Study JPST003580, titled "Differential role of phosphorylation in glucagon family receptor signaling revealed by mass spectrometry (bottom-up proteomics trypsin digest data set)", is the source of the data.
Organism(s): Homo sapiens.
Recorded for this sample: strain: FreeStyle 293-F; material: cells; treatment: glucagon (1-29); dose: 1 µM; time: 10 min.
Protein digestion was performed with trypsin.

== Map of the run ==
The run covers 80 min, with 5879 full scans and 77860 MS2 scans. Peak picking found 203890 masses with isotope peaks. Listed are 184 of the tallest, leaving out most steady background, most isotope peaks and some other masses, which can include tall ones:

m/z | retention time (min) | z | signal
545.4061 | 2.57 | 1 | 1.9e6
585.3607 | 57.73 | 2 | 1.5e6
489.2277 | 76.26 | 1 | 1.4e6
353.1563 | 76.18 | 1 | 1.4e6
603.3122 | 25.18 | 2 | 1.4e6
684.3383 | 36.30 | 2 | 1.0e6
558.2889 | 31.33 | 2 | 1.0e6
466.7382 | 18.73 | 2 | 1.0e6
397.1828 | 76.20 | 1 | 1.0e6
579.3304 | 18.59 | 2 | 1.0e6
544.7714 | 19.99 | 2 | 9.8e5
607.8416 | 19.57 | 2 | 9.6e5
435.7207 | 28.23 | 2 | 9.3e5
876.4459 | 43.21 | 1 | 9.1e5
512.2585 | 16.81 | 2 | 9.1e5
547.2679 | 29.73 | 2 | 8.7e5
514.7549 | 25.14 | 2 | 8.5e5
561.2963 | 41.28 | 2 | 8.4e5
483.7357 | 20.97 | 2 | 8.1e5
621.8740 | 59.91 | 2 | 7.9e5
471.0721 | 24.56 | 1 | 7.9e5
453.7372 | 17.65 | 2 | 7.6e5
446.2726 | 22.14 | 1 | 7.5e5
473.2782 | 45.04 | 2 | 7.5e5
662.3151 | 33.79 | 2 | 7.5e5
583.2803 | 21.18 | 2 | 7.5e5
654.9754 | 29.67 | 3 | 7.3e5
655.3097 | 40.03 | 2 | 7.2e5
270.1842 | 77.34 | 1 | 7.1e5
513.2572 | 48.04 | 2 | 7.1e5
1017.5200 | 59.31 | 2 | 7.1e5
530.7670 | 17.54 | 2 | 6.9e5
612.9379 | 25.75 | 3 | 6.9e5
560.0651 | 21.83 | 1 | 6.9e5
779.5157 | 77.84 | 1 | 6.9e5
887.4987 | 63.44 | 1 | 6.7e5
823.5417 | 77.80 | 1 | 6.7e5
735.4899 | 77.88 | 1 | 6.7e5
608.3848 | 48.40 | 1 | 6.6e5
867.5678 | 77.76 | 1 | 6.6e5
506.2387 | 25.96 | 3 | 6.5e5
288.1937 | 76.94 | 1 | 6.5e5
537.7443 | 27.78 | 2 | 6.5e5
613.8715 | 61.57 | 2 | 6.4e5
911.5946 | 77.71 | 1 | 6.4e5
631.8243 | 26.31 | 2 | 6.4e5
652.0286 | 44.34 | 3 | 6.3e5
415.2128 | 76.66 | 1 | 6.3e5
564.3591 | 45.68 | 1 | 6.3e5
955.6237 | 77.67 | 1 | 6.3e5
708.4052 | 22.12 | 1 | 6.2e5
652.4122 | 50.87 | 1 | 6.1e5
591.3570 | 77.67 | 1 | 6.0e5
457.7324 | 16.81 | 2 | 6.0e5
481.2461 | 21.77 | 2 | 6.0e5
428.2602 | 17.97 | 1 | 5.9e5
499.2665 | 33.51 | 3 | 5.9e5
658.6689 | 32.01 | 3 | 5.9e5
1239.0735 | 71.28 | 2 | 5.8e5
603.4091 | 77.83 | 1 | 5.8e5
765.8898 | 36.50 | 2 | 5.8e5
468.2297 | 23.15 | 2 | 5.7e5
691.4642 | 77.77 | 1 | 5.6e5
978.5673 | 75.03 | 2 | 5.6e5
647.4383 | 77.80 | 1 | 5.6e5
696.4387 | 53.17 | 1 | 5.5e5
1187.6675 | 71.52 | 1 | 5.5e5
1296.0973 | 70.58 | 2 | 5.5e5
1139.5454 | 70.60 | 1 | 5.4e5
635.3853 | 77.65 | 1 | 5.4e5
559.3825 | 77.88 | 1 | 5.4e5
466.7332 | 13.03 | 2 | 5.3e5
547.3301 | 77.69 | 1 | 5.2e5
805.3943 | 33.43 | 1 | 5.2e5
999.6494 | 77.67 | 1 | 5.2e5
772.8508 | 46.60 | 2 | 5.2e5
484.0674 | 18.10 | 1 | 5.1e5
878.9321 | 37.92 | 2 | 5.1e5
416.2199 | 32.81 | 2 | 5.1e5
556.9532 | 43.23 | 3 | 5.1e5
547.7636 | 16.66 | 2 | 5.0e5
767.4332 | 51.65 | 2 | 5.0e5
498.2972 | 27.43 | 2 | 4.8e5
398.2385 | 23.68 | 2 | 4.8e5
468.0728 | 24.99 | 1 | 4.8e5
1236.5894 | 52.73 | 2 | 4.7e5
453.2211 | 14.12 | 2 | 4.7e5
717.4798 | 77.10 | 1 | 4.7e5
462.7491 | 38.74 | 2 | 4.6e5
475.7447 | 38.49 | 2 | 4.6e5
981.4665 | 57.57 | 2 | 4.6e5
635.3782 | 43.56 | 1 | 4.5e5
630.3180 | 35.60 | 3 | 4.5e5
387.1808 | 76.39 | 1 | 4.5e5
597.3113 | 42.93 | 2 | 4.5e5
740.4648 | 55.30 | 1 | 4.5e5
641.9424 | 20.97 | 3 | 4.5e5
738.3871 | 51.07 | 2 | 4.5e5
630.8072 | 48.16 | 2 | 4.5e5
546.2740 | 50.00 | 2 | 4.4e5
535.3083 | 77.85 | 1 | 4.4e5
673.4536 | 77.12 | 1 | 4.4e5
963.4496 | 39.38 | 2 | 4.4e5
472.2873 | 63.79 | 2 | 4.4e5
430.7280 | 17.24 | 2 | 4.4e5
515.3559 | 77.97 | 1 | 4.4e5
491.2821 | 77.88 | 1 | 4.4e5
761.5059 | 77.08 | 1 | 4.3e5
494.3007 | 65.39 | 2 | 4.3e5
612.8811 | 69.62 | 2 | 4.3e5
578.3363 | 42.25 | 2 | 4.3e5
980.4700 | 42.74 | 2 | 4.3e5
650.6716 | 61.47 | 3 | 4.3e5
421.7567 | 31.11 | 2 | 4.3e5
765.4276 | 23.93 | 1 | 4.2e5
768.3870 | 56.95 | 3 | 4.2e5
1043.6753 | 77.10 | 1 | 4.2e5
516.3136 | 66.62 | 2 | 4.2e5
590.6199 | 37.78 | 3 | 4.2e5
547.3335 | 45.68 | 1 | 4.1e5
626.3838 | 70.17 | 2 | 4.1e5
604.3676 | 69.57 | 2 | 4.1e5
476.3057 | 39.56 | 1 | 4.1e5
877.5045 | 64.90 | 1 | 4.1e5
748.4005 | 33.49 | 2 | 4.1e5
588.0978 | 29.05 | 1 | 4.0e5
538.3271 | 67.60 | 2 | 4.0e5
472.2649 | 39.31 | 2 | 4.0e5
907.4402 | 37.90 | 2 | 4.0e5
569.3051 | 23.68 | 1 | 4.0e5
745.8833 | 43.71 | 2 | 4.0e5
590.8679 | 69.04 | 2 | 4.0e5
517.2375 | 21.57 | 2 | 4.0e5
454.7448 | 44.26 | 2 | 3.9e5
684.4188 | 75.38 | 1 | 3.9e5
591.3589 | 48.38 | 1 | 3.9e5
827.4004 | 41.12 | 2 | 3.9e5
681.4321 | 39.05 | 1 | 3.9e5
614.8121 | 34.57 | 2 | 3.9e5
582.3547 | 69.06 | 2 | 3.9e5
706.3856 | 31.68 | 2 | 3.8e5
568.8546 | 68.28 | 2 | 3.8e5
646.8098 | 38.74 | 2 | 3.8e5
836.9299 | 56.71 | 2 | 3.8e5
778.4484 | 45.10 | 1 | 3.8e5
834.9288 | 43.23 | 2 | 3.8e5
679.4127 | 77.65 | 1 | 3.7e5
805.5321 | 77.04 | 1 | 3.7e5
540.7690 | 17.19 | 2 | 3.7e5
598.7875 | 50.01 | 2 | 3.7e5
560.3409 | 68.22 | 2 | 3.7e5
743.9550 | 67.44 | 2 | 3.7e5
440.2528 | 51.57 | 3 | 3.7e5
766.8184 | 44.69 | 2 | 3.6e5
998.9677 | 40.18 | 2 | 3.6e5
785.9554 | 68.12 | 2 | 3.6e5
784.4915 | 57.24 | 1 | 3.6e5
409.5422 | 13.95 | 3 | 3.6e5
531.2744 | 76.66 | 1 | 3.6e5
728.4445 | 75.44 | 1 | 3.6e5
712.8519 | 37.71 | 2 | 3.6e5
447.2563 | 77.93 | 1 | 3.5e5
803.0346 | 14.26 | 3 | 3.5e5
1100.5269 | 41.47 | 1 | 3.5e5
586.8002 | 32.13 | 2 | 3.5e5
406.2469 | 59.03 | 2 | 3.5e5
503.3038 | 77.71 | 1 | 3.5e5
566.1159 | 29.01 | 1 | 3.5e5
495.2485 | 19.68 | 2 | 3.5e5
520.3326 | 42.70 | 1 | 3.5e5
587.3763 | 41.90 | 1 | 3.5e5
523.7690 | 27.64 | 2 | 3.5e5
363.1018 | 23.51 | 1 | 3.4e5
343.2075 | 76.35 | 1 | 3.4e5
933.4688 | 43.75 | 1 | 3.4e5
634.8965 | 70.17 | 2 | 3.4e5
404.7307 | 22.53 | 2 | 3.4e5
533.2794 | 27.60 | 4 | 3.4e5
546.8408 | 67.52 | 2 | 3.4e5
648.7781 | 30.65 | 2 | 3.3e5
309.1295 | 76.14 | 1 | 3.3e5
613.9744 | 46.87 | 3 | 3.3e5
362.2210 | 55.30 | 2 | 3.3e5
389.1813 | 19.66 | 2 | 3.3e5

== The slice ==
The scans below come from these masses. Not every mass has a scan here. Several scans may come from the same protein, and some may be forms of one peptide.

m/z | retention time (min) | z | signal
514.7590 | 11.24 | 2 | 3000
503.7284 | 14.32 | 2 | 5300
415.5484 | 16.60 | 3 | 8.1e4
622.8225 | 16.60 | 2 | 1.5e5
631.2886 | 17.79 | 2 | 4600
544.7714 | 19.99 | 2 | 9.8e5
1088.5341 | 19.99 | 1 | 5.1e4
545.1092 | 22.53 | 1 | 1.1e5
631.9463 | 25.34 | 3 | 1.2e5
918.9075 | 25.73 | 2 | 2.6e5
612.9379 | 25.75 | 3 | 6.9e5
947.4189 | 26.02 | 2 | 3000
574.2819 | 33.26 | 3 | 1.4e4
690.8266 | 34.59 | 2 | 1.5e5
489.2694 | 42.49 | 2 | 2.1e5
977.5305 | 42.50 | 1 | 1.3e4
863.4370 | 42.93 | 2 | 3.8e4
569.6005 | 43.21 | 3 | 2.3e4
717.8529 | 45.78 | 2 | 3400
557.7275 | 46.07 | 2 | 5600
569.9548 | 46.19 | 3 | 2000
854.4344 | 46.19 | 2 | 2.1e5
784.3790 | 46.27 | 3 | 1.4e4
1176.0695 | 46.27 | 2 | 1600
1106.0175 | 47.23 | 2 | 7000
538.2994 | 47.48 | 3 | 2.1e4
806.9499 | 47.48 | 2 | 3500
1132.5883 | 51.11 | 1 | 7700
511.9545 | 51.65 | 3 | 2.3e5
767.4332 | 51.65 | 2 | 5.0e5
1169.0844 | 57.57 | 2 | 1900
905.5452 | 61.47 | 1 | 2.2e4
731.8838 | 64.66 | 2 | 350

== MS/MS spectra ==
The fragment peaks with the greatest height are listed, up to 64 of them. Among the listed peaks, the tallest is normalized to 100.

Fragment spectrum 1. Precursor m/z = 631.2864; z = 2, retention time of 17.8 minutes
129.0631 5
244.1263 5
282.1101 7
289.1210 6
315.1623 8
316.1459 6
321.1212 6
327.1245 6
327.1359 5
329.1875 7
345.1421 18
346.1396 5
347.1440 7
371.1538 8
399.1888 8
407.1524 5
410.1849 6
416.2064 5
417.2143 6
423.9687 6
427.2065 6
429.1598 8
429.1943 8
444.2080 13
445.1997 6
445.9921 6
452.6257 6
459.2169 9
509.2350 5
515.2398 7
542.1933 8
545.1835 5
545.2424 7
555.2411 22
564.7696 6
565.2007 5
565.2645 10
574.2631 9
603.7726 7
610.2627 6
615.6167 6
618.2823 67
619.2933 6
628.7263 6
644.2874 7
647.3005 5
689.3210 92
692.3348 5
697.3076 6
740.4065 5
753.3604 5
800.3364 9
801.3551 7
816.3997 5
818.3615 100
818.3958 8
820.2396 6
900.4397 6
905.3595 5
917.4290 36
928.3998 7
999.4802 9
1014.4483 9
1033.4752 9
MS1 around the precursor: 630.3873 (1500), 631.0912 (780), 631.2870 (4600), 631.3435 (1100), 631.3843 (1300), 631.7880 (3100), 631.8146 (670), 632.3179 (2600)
Fragment matches: 345.1421 = b4 | 429.1943 = int AEVE | 444.2080 = b5 | 459.2169 = y9²⁺ | 555.2411 = b6-H2O | 618.2823 = y6 | 644.2874 = b7 | 689.3210 = y7 | 818.3615 = y8 | 917.4290 = y9
Match: SGAEVEAGDAAER (confidence 90%)

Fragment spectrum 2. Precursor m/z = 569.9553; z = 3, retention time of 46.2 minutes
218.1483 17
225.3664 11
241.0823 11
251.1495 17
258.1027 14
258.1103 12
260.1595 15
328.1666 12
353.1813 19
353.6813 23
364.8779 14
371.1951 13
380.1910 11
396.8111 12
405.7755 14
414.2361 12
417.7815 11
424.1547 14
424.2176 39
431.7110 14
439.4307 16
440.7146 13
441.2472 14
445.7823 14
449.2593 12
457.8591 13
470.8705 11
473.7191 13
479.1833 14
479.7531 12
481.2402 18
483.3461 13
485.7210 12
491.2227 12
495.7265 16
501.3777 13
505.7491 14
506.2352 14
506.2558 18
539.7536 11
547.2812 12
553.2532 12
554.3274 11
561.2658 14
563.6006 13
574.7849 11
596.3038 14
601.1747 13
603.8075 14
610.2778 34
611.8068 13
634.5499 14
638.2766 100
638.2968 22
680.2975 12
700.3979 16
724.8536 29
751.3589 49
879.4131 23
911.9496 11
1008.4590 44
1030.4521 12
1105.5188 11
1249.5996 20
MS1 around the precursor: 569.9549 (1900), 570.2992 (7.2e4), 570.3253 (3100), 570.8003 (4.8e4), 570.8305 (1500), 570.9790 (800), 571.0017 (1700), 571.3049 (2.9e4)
Fragment matches: 251.1495 = b2 | 260.1595 = y2 | 371.1951 = y3-NH3 | 380.1910 = b3 | 441.2472 = y4-H2O | 491.2227 = b4-H2O | 495.7265 = b8-H2O²⁺ | 610.2778 = a5 | 638.2766 = b5 | 700.3979 = y6 | 724.8536 = b12²⁺ | 751.3589 = b6 | 879.4131 = b7 | 1008.4590 = b8 | 1249.5996 = b10
Match: LHEEEIQELQAQIQ (confidence 99%)

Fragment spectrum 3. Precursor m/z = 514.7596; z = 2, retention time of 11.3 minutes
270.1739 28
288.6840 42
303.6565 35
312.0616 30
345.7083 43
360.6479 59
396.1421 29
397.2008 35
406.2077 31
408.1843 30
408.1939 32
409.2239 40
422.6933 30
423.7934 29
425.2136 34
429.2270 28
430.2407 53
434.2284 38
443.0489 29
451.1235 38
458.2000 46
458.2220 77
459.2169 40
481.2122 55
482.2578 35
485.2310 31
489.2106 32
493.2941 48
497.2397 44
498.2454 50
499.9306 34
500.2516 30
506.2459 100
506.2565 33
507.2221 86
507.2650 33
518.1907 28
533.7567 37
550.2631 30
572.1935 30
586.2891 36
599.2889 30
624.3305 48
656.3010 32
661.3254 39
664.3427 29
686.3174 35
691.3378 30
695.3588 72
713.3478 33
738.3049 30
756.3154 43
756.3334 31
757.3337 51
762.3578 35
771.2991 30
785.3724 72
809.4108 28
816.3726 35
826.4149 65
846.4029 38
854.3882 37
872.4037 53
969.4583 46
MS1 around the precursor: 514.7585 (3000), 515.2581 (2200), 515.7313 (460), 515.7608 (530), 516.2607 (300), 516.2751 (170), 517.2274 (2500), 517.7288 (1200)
Fragment matches: 408.1843 = y3-NH3 | 425.2136 = y3 | 430.2407 = b4 | 500.2516 = b5-NH3 | 506.2459 = precursor-NH3²⁺ | 586.2891 = b6-H2O | 599.2889 = y5 | 686.3174 = y6 | 691.3378 = b7 | 785.3724 = y7 | 854.3882 = b8 | 872.4037 = y8
Match: RSVSSSSYR (confidence 99%)

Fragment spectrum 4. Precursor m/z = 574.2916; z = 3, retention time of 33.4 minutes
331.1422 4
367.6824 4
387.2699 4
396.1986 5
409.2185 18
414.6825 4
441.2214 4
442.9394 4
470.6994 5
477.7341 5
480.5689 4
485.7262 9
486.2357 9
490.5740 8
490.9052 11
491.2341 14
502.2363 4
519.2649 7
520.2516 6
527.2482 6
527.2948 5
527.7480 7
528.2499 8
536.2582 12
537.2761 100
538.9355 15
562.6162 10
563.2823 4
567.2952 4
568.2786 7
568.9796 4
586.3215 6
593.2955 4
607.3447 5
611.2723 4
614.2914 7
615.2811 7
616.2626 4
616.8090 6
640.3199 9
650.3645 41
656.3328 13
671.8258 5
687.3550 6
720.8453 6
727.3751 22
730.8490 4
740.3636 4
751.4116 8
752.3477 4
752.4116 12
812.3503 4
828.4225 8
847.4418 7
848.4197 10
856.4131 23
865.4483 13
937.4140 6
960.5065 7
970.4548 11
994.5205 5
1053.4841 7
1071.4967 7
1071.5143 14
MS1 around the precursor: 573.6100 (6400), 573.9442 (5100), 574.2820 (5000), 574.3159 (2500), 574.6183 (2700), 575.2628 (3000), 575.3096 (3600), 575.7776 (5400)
Fragment matches: 409.2185 = y3 | 485.7262 = b8²⁺ | 519.2649 = y4-H2O | 520.2516 = y4-NH3 | 527.2482 = b9-H2O²⁺ | 527.2948 = b4 | 527.7480 = b9-NH3²⁺ | 528.2499 = b9-NH3²⁺ M+1 | 536.2582 = b9²⁺ | 537.2761 = y4 | 568.2786 = precursor-H2O³⁺ | 650.3645 = y5 | 656.3328 = b5 | 727.3751 = b6 | 740.3636 = y12²⁺ | 751.4116 = y6 | 828.4225 = a7 | 847.4418 = y7-H2O | 848.4197 = y7-NH3 | 856.4131 = b7 | 865.4483 = y7 | 970.4548 = b8 | 1053.4841 = b9-H2O | 1071.5143 = b9
Match: LQREEAENTLQSFR (confidence 99%)

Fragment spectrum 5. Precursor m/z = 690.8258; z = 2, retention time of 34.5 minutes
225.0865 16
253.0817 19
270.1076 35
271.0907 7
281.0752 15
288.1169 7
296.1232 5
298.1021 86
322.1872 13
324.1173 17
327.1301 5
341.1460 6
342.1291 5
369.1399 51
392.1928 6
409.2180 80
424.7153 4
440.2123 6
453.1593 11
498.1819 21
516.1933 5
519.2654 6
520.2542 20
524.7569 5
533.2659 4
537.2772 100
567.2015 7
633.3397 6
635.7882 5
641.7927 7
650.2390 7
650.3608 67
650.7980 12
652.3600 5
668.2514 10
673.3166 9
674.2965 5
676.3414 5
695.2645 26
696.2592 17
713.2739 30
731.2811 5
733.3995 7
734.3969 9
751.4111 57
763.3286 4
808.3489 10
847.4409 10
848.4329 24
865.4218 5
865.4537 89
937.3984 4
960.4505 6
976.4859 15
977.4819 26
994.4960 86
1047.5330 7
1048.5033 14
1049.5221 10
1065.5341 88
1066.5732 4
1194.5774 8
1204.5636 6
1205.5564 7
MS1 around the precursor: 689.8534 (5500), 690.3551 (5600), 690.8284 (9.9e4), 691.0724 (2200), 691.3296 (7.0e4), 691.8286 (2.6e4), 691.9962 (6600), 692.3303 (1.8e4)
Compared with scan 4, the neutral mass is about 340.22 Da lighter. Shared peaks include scan 4's y3, y4, y5, y6 and y7. Moved by the same mass: that scan's b7 to 516.1933 (b4 here), b9 to 731.2811 (b6 here).
Fragment matches: 288.1169 = a2 | 298.1021 = b2-H2O | 322.1872 = y2 | 369.1399 = b3-H2O | 392.1928 = y3-NH3 | 409.2180 = y3 | 424.7153 = y7-NH3²⁺ | 498.1819 = b4-H2O | 516.1933 = b4 | 519.2654 = y4-H2O | 520.2542 = y4-NH3 | 524.7569 = y9-NH3²⁺ | 533.2659 = y9²⁺ | 537.2772 = y4 | 633.3397 = y5-NH3 | 650.3608 = y5 | 713.2739 = b6-H2O | 731.2811 = b6 | 733.3995 = y6-H2O | 751.4111 = y6 | 847.4409 = y7-H2O | 848.4329 = y7-NH3 | 865.4537 = y7 | 976.4859 = y8-H2O | 994.4960 = y8 | 1047.5330 = y9-H2O | 1048.5033 = y9-NH3 | 1065.5341 = y9 | 1194.5774 = y10
Match: (cam)-EEAENTLQSFR (confidence 65%); E(cam)EAENTLQSFR (confidence 15%)
The doubt is over which residue is modified.

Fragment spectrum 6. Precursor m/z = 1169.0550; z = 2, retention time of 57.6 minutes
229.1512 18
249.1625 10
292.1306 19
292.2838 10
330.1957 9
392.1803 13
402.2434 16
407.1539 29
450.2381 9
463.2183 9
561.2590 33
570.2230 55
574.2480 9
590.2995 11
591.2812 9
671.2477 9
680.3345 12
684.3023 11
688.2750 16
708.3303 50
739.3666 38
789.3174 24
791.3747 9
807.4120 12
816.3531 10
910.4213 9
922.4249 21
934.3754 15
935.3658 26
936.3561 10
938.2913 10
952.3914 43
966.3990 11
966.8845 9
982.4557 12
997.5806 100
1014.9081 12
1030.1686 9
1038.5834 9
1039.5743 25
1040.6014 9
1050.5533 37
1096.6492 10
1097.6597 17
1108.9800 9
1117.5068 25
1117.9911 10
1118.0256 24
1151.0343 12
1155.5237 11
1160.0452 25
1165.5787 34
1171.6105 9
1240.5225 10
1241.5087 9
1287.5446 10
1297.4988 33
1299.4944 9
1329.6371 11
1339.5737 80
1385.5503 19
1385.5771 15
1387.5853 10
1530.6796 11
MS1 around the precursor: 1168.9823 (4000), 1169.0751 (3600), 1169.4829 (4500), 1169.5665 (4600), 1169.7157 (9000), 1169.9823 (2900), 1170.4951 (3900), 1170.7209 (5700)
Fragment matches: 561.2590 = b5 | 680.3345 = a6 | 708.3303 = b6 | 739.3666 = y6 | 807.4120 = b7 | 922.4249 = b8 | 1050.5533 = y9 | 1160.0452 = precursor-H2O²⁺ | 1165.5787 = y10 | 1287.5446 = b11 | 1530.6796 = y13
Match: FVEGQFVDSYDPTIENTFTK (confidence 70%)

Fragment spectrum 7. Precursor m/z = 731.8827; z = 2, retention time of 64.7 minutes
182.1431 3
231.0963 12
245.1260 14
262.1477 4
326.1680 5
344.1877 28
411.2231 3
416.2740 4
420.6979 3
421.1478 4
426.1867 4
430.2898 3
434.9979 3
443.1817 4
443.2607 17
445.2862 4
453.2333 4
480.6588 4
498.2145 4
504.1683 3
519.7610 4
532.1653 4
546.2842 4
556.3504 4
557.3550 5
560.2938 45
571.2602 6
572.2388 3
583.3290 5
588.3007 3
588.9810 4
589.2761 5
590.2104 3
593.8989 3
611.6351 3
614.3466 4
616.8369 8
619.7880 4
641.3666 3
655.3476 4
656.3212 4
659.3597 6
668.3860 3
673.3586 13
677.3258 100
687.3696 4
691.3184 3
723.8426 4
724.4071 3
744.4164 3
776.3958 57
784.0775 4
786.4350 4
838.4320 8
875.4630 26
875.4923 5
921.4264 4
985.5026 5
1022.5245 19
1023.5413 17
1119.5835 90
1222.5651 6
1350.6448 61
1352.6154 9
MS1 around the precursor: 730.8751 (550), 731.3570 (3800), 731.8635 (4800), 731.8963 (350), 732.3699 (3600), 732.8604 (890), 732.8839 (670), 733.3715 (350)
Fragment matches: 231.0963 = b2 | 245.1260 = int PF | 326.1680 = b3-H2O | 560.2938 = y9²⁺ | 588.3007 = b5 | 616.8369 = y10²⁺ | 677.3258 = y5 | 687.3696 = b6 | 776.3958 = y6 | 786.4350 = b7 | 875.4630 = y7 | 1022.5245 = y8 | 1119.5835 = y9
Match: TELPFVVPFEER (confidence 99%)

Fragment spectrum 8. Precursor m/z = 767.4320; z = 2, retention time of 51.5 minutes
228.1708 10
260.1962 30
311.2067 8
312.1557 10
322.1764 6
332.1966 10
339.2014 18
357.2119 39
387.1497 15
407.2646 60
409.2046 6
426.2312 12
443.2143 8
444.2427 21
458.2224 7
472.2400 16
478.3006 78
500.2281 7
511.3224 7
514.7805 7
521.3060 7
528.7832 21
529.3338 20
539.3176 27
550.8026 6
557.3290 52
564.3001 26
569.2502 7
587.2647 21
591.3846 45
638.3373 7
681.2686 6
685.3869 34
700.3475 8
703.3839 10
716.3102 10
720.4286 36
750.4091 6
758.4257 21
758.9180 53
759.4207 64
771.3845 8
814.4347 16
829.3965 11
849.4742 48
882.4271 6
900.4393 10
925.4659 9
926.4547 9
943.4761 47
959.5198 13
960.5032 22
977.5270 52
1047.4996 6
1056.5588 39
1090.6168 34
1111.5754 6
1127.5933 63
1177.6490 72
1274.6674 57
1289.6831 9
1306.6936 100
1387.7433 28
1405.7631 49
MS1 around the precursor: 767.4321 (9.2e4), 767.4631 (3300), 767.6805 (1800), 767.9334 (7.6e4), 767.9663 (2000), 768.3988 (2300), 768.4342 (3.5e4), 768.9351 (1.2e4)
Fragment matches: 228.1708 = b2 | 260.1962 = y2 | 332.1966 = int IAF | 339.2014 = b3-H2O | 357.2119 = b3 | 387.1497 = int QEE | 407.2646 = y3 | 426.2312 = b4-H2O | 443.2143 = int EEIA | 444.2427 = b4 | 458.2224 = int ESLQ | 472.2400 = b8²⁺ | 478.3006 = y4 | 528.7832 = b9²⁺ | 529.3338 = a5 | 539.3176 = b5-H2O | 557.3290 = b5 | 564.3001 = b10²⁺ | 591.3846 = y5 | 685.3869 = b6 | 703.3839 = y12²⁺ | 720.4286 = y6 | 758.4257 = precursor-H2O²⁺ | 758.9180 = precursor-NH3²⁺ | 759.4207 = precursor-NH3²⁺ M+1 | 814.4347 = b7 | 849.4742 = y7 | 925.4659 = b8-H2O | 926.4547 = b8-NH3 | 943.4761 = b8 | 959.5198 = y8-H2O | 960.5032 = y8-NH3 | 977.5270 = y8 | 1056.5588 = b9 | 1090.6168 = y9 | 1127.5933 = b10 | 1177.6490 = y10 | 1274.6674 = b11 | 1289.6831 = y11-NH3 | 1306.6936 = y11 | 1387.7433 = b12 | 1405.7631 = y12
Match: KVESLQEEIAFLK (confidence 99%)

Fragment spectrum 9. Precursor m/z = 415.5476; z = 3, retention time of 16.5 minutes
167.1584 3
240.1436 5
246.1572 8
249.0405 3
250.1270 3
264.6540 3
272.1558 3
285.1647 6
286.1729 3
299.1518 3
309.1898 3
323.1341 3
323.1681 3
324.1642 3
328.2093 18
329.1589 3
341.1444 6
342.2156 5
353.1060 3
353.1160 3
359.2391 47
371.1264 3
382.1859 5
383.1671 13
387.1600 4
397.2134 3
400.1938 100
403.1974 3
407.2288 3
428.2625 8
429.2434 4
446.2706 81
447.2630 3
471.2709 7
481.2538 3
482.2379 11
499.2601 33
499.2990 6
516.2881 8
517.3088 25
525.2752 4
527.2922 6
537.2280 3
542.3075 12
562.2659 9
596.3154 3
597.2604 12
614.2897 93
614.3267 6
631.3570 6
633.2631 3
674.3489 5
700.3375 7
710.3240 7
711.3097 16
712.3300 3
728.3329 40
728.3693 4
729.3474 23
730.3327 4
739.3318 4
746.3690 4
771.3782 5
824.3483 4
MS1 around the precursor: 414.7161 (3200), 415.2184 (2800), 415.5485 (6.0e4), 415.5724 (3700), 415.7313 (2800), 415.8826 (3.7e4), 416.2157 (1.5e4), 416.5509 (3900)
Fragment matches: 246.1572 = y2 | 285.1647 = b2 | 342.2156 = y3-NH3 | 359.2391 = y3 | 382.1859 = b3-H2O | 383.1671 = b3-NH3 | 400.1938 = b3 | 428.2625 = y4-H2O | 429.2434 = y4-NH3 | 446.2706 = y4 | 481.2538 = b4-H2O | 482.2379 = b4-NH3 | 499.2601 = b4 | 499.2990 = y5-H2O | 517.3088 = y5 | 597.2604 = b5-NH3 | 614.2897 = b5 | 614.3267 = y6-NH3 | 631.3570 = y6 | 700.3375 = a6 | 710.3240 = b6-H2O | 711.3097 = b6-NH3 | 728.3329 = b6 | 728.3693 = y7-H2O | 729.3474 = y7-NH3 | 746.3690 = y7
Match: RQDVDNASLAR (confidence 99%)

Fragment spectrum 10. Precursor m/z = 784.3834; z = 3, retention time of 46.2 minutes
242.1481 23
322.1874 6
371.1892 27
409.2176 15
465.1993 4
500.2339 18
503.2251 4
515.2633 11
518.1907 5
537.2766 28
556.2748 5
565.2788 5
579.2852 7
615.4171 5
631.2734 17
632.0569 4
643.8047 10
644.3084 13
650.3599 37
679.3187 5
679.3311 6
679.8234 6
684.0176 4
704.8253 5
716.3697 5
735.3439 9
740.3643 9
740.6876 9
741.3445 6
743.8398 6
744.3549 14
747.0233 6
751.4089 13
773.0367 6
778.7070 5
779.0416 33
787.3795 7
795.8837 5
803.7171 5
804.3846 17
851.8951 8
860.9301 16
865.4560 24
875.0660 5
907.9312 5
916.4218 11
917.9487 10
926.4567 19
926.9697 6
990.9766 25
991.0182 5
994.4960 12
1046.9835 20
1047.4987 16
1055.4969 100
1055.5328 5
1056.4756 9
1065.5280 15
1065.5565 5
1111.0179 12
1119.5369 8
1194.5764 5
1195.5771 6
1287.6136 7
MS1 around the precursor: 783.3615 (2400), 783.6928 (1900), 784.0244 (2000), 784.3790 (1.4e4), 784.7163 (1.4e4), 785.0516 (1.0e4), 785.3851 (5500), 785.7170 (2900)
Relative to scan 4, the neutral mass is about 630.28 Da heavier. Shared peaks include scan 4's y3, y4, y5, y6, y7 and y12²⁺.
Fragment matches: 242.1481 = b2 | 322.1874 = y2 | 371.1892 = b3 | 409.2176 = y3 | 500.2339 = b4 | 518.1907 = int QEEM | 537.2766 = y4 | 579.2852 = b9²⁺ | 631.2734 = b5 | 643.8047 = b10²⁺ | 644.3084 = b10²⁺ M+1 | 650.3599 = y5 | 679.3187 = b11²⁺ | 679.8234 = b11²⁺ M+1 | 735.3439 = b12-NH3²⁺ | 740.3643 = y12²⁺ | 743.8398 = b12²⁺ | 744.3549 = b6 | 751.4089 = y6 | 778.7070 = precursor-NH3³⁺ | 795.8837 = y13-NH3²⁺ | 804.3846 = y13²⁺ | 860.9301 = y14²⁺ | 865.4560 = y7 | 907.9312 = b15²⁺ | 917.9487 = y15-NH3²⁺ | 926.4567 = y15²⁺ | 990.9766 = y16²⁺ | 994.4960 = y8 | 1046.9835 = y17-NH3²⁺ | 1055.4969 = y17²⁺ | 1065.5280 = y9 | 1111.0179 = y18-NH3²⁺ | 1119.5369 = y18²⁺ | 1194.5764 = y10 | 1195.5771 = y10 M+1
Match: LQEEMLQREEAENTLQSFR (confidence 99%)

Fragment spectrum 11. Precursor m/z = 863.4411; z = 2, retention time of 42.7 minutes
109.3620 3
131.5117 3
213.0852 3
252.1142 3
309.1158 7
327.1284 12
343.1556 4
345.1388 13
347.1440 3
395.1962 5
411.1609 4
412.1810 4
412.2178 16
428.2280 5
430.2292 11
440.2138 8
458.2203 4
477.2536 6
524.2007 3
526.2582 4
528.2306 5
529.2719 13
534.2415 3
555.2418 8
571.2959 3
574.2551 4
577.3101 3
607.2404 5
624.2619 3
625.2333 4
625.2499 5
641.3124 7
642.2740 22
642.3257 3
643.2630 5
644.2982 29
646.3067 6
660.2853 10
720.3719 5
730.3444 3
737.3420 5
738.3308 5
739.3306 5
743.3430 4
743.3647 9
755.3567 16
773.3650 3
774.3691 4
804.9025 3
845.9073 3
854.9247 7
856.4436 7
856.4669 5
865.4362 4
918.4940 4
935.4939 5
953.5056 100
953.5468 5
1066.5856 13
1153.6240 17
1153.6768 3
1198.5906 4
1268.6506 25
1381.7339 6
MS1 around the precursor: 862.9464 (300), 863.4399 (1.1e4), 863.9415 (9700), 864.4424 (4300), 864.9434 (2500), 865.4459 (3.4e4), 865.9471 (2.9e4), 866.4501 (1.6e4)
Fragment matches: 213.0852 = b2-H2O | 327.1284 = b3-H2O | 345.1388 = b3 | 411.1609 = int DTH(cam) | 428.2280 = y3 | 430.2292 = a4 | 440.2138 = b4-H2O | 458.2203 = b4 | 477.2536 = y8²⁺ | 529.2719 = y4 | 555.2418 = b5-H2O | 577.3101 = y10²⁺ | 642.2740 = b6-H2O | 643.2630 = b6-NH3 | 644.2982 = y5 | 660.2853 = b6 | 743.3647 = y6 | 755.3567 = b7-H2O | 773.3650 = b7 | 854.9247 = precursor-NH3²⁺ | 856.4436 = y7 | 935.4939 = y8-H2O | 953.5056 = y8 | 1066.5856 = y9 | 1153.6240 = y10 | 1268.6506 = y11 | 1381.7339 = y12
Match: ETNLDSLPLVDTH(cam)SK (confidence 75%)

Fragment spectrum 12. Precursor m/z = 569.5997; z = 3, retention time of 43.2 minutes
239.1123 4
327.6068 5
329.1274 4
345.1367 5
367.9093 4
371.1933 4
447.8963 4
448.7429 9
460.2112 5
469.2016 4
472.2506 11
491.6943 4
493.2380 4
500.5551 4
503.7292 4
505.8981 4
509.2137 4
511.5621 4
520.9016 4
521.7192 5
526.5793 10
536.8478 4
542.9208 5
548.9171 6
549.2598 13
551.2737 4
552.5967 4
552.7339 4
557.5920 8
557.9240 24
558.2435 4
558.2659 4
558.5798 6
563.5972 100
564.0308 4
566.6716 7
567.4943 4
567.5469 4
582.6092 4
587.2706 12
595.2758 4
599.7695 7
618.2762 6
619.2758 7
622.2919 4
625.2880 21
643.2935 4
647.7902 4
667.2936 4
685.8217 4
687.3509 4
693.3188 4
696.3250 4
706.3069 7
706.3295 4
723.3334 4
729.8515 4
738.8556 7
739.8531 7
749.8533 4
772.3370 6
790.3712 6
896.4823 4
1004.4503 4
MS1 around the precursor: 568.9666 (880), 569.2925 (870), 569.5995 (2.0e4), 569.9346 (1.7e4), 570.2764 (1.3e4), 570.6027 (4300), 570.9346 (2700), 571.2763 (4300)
Fragment matches: 345.1367 = b3 | 448.7429 = y8²⁺ | 472.2506 = y4 | 563.5972 = precursor-H2O³⁺ | 587.2706 = y5 | 625.2880 = y11²⁺ | 729.8515 = y13-H2O²⁺ | 738.8556 = y13²⁺ | 772.3370 = b14-NH3²⁺ | 896.4823 = y8
Match: ETNLDSLPLVDTHSK and a calcium ion in place of two protons (+37.947 Da), position not fixed by the fragments (confidence 40%)

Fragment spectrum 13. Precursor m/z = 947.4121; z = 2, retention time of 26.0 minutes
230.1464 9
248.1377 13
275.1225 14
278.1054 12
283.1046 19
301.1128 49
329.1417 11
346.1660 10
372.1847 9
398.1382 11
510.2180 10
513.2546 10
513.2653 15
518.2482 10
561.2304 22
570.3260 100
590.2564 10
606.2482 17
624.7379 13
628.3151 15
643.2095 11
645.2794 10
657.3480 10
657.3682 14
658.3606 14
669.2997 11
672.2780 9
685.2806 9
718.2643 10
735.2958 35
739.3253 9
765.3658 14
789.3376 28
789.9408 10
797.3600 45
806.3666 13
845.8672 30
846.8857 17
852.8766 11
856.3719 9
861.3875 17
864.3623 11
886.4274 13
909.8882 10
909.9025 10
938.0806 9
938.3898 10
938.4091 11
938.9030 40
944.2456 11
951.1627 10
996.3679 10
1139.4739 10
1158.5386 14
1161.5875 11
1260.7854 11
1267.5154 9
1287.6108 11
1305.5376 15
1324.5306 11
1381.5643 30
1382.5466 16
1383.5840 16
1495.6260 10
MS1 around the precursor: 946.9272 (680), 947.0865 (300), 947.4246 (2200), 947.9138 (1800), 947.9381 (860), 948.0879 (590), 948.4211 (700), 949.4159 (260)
Fragment matches: 283.1046 = b3-H2O | 301.1128 = b3 | 510.2180 = y8-H2O²⁺ | 513.2653 = b5 | 561.2304 = y9-NH3²⁺ | 685.2806 = y5 | 739.3253 = b7-NH3 | 797.3600 = y13²⁺ | 852.8766 = y14-NH3²⁺ | 861.3875 = y14²⁺ | 938.4091 = precursor-H2O²⁺ | 938.9030 = precursor-NH3²⁺ | 1267.5154 = y10 | 1381.5643 = y11
Match: DGQVINETSQHH(cam)DDLE (confidence 25%); DGQVINETSQHHD(cam)DLE (confidence 5%); DGQVINETSQHHDD(cam)LE (confidence 5%)
The doubt is over which residue is modified.

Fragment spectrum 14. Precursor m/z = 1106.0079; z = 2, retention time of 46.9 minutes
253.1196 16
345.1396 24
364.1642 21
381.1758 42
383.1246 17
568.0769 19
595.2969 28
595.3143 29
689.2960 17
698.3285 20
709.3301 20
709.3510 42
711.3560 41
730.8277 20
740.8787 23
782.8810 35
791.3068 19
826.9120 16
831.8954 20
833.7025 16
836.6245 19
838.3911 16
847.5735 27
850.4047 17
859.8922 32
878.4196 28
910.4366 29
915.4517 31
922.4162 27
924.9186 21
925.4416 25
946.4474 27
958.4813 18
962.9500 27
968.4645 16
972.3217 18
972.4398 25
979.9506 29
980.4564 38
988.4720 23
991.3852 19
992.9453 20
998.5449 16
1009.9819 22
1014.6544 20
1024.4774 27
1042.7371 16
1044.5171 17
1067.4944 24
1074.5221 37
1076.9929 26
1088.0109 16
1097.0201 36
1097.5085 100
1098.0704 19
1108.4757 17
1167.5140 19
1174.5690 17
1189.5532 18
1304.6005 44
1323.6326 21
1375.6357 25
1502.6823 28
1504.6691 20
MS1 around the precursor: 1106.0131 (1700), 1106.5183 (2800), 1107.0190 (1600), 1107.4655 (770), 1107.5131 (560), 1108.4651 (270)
Fragment matches: none
Match: unknown

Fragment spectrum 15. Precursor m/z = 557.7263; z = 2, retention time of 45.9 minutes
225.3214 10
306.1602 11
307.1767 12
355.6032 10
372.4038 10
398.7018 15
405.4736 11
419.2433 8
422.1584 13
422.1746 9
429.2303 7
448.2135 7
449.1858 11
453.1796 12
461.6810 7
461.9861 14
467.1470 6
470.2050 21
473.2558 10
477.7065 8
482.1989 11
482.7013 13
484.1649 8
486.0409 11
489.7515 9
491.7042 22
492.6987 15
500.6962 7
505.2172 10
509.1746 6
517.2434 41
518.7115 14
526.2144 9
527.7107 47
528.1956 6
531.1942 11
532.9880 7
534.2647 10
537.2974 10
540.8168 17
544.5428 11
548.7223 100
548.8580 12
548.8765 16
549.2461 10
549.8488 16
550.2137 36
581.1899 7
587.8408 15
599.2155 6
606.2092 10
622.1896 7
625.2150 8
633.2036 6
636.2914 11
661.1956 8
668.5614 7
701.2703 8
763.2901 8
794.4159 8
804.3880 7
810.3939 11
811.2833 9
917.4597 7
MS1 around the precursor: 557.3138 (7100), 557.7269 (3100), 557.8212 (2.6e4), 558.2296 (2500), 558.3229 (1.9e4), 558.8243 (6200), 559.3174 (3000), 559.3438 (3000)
Fragment matches: 306.1602 = y2 | 419.2433 = y3 | 467.1470 = int LAE(ca)D | 491.7042 = y8-NH3²⁺ | 517.2434 = y4-NH3 | 534.2647 = y4 | 548.7223 = precursor-H2O²⁺ | 581.1899 = b5 | 701.2703 = y5
Match: DNLAEDIMR with a calcium ion in place of two protons (+37.947 Da) (unlocalised) (confidence 90%)

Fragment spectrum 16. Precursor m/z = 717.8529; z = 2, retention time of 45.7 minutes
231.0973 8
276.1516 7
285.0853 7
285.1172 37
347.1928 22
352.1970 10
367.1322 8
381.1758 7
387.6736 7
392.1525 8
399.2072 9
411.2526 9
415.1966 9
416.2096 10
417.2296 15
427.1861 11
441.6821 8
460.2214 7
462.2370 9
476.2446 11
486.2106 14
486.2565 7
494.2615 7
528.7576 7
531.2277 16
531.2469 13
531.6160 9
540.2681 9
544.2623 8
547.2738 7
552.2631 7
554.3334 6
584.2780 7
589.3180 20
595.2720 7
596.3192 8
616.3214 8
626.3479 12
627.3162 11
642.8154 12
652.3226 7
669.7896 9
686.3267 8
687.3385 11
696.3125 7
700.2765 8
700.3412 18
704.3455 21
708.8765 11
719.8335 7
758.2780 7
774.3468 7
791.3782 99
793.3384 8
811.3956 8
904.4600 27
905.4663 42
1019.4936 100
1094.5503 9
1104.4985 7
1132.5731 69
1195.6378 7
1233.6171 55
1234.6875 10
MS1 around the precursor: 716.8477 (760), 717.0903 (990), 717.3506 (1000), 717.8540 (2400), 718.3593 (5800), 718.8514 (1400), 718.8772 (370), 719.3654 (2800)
Fragment matches: 276.1516 = y2 | 285.1172 = b3-H2O | 347.1928 = y3 | 416.2096 = b4 | 531.2469 = b5 | 589.3180 = y5 | 652.3226 = y12-NH3²⁺ | 704.3455 = y6 | 774.3468 = y7-NH3 | 791.3782 = y7 | 904.4600 = y8 | 1019.4936 = y9 | 1132.5731 = y10 | 1233.6171 = y11
Match: (cam)-GSTLDLSDLEAEK (confidence 70%)

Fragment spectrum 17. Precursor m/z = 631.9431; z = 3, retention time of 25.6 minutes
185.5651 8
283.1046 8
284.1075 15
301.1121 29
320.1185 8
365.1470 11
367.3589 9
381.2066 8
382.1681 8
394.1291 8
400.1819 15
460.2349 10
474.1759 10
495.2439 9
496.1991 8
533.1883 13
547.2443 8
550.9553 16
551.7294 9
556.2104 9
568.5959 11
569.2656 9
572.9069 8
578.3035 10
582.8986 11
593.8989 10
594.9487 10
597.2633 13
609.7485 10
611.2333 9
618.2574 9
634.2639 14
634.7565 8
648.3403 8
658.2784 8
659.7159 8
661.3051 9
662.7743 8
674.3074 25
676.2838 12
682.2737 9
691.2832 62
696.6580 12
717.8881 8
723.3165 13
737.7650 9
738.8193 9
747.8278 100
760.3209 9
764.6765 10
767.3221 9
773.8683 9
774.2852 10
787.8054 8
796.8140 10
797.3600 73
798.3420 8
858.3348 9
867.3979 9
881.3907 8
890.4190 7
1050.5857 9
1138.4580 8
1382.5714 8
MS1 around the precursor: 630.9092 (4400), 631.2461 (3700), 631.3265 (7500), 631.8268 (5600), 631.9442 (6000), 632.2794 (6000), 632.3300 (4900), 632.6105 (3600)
Fragment matches: 283.1046 = b3-H2O | 301.1121 = b3 | 382.1681 = b4-H2O | 400.1819 = b4 | 634.2639 = y10²⁺ | 682.2737 = y11-H2O²⁺ | 691.2832 = y11²⁺ | 738.8193 = y12-H2O²⁺ | 747.8278 = y12²⁺ | 797.3600 = y13²⁺ | 881.3907 = y15-NH3²⁺ | 1138.4580 = y9
Match: DGQVINETSQH(cam)HDDLE (confidence 15%); DGQVINETSQHH(cam)DDLE (confidence 10%)
The doubt is over which residue is modified.

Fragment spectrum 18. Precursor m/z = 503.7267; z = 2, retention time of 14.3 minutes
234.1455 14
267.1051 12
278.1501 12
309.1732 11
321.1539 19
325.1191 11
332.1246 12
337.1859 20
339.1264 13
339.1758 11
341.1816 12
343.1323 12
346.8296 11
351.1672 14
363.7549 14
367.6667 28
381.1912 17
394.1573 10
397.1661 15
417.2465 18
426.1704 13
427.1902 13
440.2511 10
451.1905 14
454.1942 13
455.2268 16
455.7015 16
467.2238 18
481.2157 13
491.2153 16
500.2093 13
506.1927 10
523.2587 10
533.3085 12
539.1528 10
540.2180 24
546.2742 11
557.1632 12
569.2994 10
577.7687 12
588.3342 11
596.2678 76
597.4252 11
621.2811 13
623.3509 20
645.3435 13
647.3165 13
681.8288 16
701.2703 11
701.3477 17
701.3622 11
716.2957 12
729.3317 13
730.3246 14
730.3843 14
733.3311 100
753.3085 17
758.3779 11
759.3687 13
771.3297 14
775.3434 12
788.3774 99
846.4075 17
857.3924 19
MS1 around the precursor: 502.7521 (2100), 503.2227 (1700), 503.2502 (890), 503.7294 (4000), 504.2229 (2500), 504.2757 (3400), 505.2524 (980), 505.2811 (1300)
Fragment matches: 321.1539 = y2-NH3 | 467.2238 = y3 | 540.2180 = b4 | 596.2678 = y4 | 716.2957 = y5-NH3 | 733.3311 = y5 | 846.4075 = y6
Match: C(cam)LHEEYR (confidence 95%)

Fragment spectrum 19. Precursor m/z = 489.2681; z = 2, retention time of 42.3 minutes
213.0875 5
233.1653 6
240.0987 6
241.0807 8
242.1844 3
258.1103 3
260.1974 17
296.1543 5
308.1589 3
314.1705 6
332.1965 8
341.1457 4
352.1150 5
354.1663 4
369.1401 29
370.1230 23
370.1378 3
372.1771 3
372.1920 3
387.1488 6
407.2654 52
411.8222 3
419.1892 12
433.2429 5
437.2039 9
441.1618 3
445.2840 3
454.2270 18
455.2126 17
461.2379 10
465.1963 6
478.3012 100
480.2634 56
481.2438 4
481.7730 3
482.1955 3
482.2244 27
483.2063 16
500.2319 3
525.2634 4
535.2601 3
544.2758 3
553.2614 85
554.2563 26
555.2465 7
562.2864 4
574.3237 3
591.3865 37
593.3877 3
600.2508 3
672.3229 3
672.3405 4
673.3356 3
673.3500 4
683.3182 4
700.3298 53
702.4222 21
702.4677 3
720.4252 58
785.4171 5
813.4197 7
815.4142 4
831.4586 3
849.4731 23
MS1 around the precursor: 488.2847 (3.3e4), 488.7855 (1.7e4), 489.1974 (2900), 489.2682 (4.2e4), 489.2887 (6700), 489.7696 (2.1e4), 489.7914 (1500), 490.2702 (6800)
Against scan 8, this peptide measures about 556.33 Da lighter. The peaks in common include that scan's y2, y3, y4, y5, y6 and y7. Shifted by that mass: that scan's b7 to 258.1103 (b2 here), b8 to 387.1488 (b3 here), b9 to 500.2319 (b4 here).
Fragment matches: 240.0987 = b2-H2O | 241.0807 = b2-NH3 | 242.1844 = y2-H2O | 258.1103 = b2 | 260.1974 = y2 | 314.1705 = int EIA | 332.1965 = int IAF | 354.1663 = int EEI-H2O | 369.1401 = b3-H2O | 370.1230 = b3-NH3 | 372.1771 = int EEI | 387.1488 = b3 | 407.2654 = y3 | 445.2840 = int IAFL | 461.2379 = int EIAF | 478.3012 = y4 | 480.2634 = precursor-H2O²⁺ | 482.2244 = b4-H2O | 483.2063 = b4-NH3 | 500.2319 = b4 | 553.2614 = b5-H2O | 591.3865 = y5 | 700.3298 = b6-H2O | 702.4222 = y6-H2O | 720.4252 = y6 | 813.4197 = b7-H2O | 831.4586 = y7-H2O | 849.4731 = y7
Match: QEEIAFLK (confidence 99%)

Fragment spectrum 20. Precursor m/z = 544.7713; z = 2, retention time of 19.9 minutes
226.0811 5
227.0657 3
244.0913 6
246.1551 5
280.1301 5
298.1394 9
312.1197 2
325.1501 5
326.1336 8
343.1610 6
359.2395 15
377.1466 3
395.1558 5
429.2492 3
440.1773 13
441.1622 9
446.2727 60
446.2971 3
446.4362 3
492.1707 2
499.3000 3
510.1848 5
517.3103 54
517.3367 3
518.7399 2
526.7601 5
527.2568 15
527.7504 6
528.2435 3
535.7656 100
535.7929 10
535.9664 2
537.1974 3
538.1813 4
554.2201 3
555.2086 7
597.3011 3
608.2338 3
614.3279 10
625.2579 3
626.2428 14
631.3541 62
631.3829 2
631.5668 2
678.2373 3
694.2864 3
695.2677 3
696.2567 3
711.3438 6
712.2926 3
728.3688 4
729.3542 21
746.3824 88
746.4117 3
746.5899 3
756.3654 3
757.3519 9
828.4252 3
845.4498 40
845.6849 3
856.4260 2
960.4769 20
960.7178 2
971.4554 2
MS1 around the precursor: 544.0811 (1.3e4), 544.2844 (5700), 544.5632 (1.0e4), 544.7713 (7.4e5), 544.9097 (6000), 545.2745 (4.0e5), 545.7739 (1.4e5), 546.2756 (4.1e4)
Compared with scan 9, the neutral mass is about 156.09 Da lighter. The peaks in common include that scan's y2, y3, y4, y5, y6 and y7. Moved by the same mass: scan 9's b4 to 343.1610 (b3 here).
Fragment matches: 226.0811 = b2-H2O | 227.0657 = b2-NH3 | 244.0913 = b2 | 246.1551 = y2 | 325.1501 = b3-H2O | 326.1336 = b3-NH3 | 343.1610 = b3 | 359.2395 = y3 | 429.2492 = y4-NH3 | 440.1773 = b4-H2O | 441.1622 = b4-NH3 | 446.2727 = y4 | 499.3000 = y5-H2O | 517.3103 = y5 | 535.7656 = precursor-H2O²⁺ | 554.2201 = b5-H2O | 555.2086 = b5-NH3 | 614.3279 = y6-NH3 | 625.2579 = b6-H2O | 626.2428 = b6-NH3 | 631.3541 = y6 | 712.2926 = b7-H2O | 728.3688 = y7-H2O | 729.3542 = y7-NH3 | 746.3824 = y7 | 828.4252 = y8-NH3 | 845.4498 = y8 | 960.4769 = y9
Match: QDVDNASLAR (confidence 99%)

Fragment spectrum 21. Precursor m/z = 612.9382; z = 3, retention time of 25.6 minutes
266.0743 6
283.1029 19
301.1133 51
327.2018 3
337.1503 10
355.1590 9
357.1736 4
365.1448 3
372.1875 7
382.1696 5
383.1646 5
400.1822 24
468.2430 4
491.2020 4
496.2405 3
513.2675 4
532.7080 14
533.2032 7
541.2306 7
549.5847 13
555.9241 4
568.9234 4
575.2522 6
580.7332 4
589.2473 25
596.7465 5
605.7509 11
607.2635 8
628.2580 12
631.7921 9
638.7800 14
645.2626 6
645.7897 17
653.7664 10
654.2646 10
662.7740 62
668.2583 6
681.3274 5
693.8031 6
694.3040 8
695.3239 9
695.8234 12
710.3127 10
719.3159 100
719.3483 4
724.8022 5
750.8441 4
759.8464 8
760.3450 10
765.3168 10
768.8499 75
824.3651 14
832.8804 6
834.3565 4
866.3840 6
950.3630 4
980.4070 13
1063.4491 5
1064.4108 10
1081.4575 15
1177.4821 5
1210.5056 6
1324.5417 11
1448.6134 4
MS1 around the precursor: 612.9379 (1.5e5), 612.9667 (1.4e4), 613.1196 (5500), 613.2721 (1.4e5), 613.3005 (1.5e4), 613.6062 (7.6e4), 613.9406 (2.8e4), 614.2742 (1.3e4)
Fragment matches: 283.1029 = b3-H2O | 301.1133 = b3 | 327.2018 = int VIN | 372.1875 = a4 | 382.1696 = b4-H2O | 383.1646 = y6²⁺ | 400.1822 = b4 | 491.2020 = y4 | 496.2405 = b5-NH3 | 513.2675 = b5 | 541.2306 = y9²⁺ | 596.7465 = y10-H2O²⁺ | 605.7509 = y10²⁺ | 607.2635 = precursor-NH3³⁺ | 628.2580 = y5 | 653.7664 = y11-H2O²⁺ | 654.2646 = y11-NH3²⁺ | 662.7740 = y11²⁺ | 710.3127 = y12-H2O²⁺ | 719.3159 = y12²⁺ | 759.8464 = y13-H2O²⁺ | 760.3450 = y13-H2O²⁺ M+1 | 765.3168 = y6 | 768.8499 = y13²⁺ | 824.3651 = y14-NH3²⁺ | 832.8804 = y14²⁺ | 980.4070 = y8 | 1063.4491 = y9-H2O | 1081.4575 = y9 | 1210.5056 = y10 | 1324.5417 = y11
Match: DGQVINETSQHHDDLE (confidence 99%)

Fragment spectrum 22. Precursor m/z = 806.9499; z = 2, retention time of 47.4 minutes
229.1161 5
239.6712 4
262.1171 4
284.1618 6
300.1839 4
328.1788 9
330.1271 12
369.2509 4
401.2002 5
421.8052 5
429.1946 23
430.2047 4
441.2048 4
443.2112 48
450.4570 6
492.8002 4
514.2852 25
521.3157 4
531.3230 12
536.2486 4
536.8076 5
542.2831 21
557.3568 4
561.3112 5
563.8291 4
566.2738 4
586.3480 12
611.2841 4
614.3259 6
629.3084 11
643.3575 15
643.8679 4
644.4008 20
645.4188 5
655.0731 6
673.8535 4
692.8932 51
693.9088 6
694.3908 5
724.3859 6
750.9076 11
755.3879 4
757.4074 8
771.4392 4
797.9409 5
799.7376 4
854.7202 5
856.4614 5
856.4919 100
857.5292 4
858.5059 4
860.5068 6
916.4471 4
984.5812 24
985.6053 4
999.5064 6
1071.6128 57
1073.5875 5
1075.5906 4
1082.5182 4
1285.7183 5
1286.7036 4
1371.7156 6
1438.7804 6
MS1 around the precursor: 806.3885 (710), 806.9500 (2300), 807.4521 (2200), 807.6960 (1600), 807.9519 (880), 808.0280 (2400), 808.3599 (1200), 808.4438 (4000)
Fragment matches: 229.1161 = b2 | 330.1271 = int DVD | 401.2002 = int VDVS | 429.1946 = int DVDV | 443.2112 = b4 | 492.8002 = y9²⁺ | 514.2852 = a5 | 531.3230 = y5 | 542.2831 = b5 | 629.3084 = b6 | 643.3575 = y12²⁺ | 644.4008 = y6 | 692.8932 = y13²⁺ | 757.4074 = b7 | 797.9409 = precursor-H2O²⁺ | 856.4919 = y8 | 984.5812 = y9 | 1071.6128 = y10 | 1285.7183 = y12 | 1438.7804 = b14
Match: IDVDVSKPDLTAALR (confidence 99%)

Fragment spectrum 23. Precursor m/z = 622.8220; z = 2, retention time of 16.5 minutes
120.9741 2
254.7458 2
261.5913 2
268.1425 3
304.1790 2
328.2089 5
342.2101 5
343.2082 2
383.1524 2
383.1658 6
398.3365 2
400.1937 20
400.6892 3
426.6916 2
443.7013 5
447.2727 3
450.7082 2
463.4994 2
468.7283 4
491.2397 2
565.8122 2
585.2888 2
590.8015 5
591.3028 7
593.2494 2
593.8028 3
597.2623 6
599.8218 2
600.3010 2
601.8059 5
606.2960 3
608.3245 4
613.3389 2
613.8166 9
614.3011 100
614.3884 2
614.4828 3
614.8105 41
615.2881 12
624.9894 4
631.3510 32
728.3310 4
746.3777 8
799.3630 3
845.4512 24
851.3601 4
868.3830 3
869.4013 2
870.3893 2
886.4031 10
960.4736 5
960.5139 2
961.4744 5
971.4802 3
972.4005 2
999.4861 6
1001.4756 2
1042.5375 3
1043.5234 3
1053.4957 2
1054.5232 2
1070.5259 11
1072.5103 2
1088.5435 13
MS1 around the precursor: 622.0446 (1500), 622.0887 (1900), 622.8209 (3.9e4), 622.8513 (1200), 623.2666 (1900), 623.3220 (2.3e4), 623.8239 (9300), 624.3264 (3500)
Same neutral mass as scan 9, in a different charge state and at about the same time. Recurring here: scan 9's b3, b6, y6 and y7.
Fragment matches: 268.1425 = b2-NH3 | 342.2101 = y3-NH3 | 383.1658 = b3-NH3 | 400.1937 = b3 | 443.7013 = b8²⁺ | 491.2397 = b9-H2O²⁺ | 597.2623 = b5-NH3 | 613.3389 = y6-H2O | 613.8166 = precursor-H2O²⁺ | 631.3510 = y6 | 728.3310 = b6 | 746.3777 = y7 | 799.3630 = b7 | 845.4512 = y8 | 868.3830 = b8-H2O | 886.4031 = b8 | 960.4736 = y9 | 961.4744 = y9 M+1 | 999.4861 = b9 | 1053.4957 = b10-NH3 | 1070.5259 = b10 | 1088.5435 = y10
Match: RQDVDNASLAR (confidence 99%)

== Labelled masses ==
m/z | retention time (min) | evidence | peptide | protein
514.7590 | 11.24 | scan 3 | RSVSSSSYR | VIM
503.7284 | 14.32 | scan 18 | C(cam)LHEEYR | HSD17B12
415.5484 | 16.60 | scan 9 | RQDVDNASLAR | VIM
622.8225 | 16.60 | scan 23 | RQDVDNASLAR | VIM
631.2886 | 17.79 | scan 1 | SGAEVEAGDAAER | RAVER1 (or a close relative)
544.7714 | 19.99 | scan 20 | QDVDNASLAR | VIM
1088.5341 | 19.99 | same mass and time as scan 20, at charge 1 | QDVDNASLAR | VIM
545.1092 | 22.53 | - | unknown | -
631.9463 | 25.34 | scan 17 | DGQVINETSQH(cam)HDDLE (only a guess) | VIM, if the peptide is right
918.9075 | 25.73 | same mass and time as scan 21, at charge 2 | DGQVINETSQHHDDLE | VIM
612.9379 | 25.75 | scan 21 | DGQVINETSQHHDDLE | VIM
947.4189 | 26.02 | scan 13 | DGQVINETSQHH(cam)DDLE (only a guess) | VIM, if the peptide is right
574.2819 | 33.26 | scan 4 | LQREEAENTLQSFR | VIM
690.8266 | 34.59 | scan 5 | (cam)-EEAENTLQSFR (site uncertain) | VIM
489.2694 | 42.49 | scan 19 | QEEIAFLK | VIM (or a close relative)
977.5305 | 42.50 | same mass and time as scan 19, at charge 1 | QEEIAFLK | VIM (or a close relative)
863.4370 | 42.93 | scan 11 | ETNLDSLPLVDTH(cam)SK (uncertain) | VIM, if the peptide is right
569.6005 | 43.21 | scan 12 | ETNLDSLPLVDTHSK + a calcium ion in place of two protons (+37.947 Da) (site open) (only a guess) | VIM, if the peptide is right
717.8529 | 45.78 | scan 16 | (cam)-GSTLDLSDLEAEK (uncertain) | SCD, if the peptide is right
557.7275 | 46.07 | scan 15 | DNLAEDIMR and a calcium ion in place of two protons (+37.947 Da), position not fixed by the fragments | VIM
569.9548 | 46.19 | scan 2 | LHEEEIQELQAQIQ | VIM
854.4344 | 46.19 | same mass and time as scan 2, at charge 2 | LHEEEIQELQAQIQ | VIM
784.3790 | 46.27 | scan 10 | LQEEMLQREEAENTLQSFR | VIM
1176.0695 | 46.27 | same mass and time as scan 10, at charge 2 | LQEEMLQREEAENTLQSFR | VIM
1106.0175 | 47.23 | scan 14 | unknown | -
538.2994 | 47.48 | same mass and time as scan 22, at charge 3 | IDVDVSKPDLTAALR | VIM
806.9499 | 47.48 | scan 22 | IDVDVSKPDLTAALR | VIM
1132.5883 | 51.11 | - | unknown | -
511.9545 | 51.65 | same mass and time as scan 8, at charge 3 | KVESLQEEIAFLK | VIM
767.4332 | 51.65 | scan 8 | KVESLQEEIAFLK | VIM
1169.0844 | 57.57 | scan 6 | FVEGQFVDSYDPTIENTFTK (uncertain) | RHEB, if the peptide is right
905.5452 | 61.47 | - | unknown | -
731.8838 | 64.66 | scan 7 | TELPFVVPFEER | UBE3C

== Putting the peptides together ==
- Scans 2, 3, 4, 5, 8, 9, 10, 15, 19, 20, 21, 22 and 23: 12 peptides of Vimentin (VIM, P08670). These scans cover residues 4-12, 176-184, 189-217, 223-235, 237-250, 256-270 and 451-466 of its 466 residues. 1 of the peptides could also come from a close relative. Scans 11, 12, 13 and 17 may belong here too.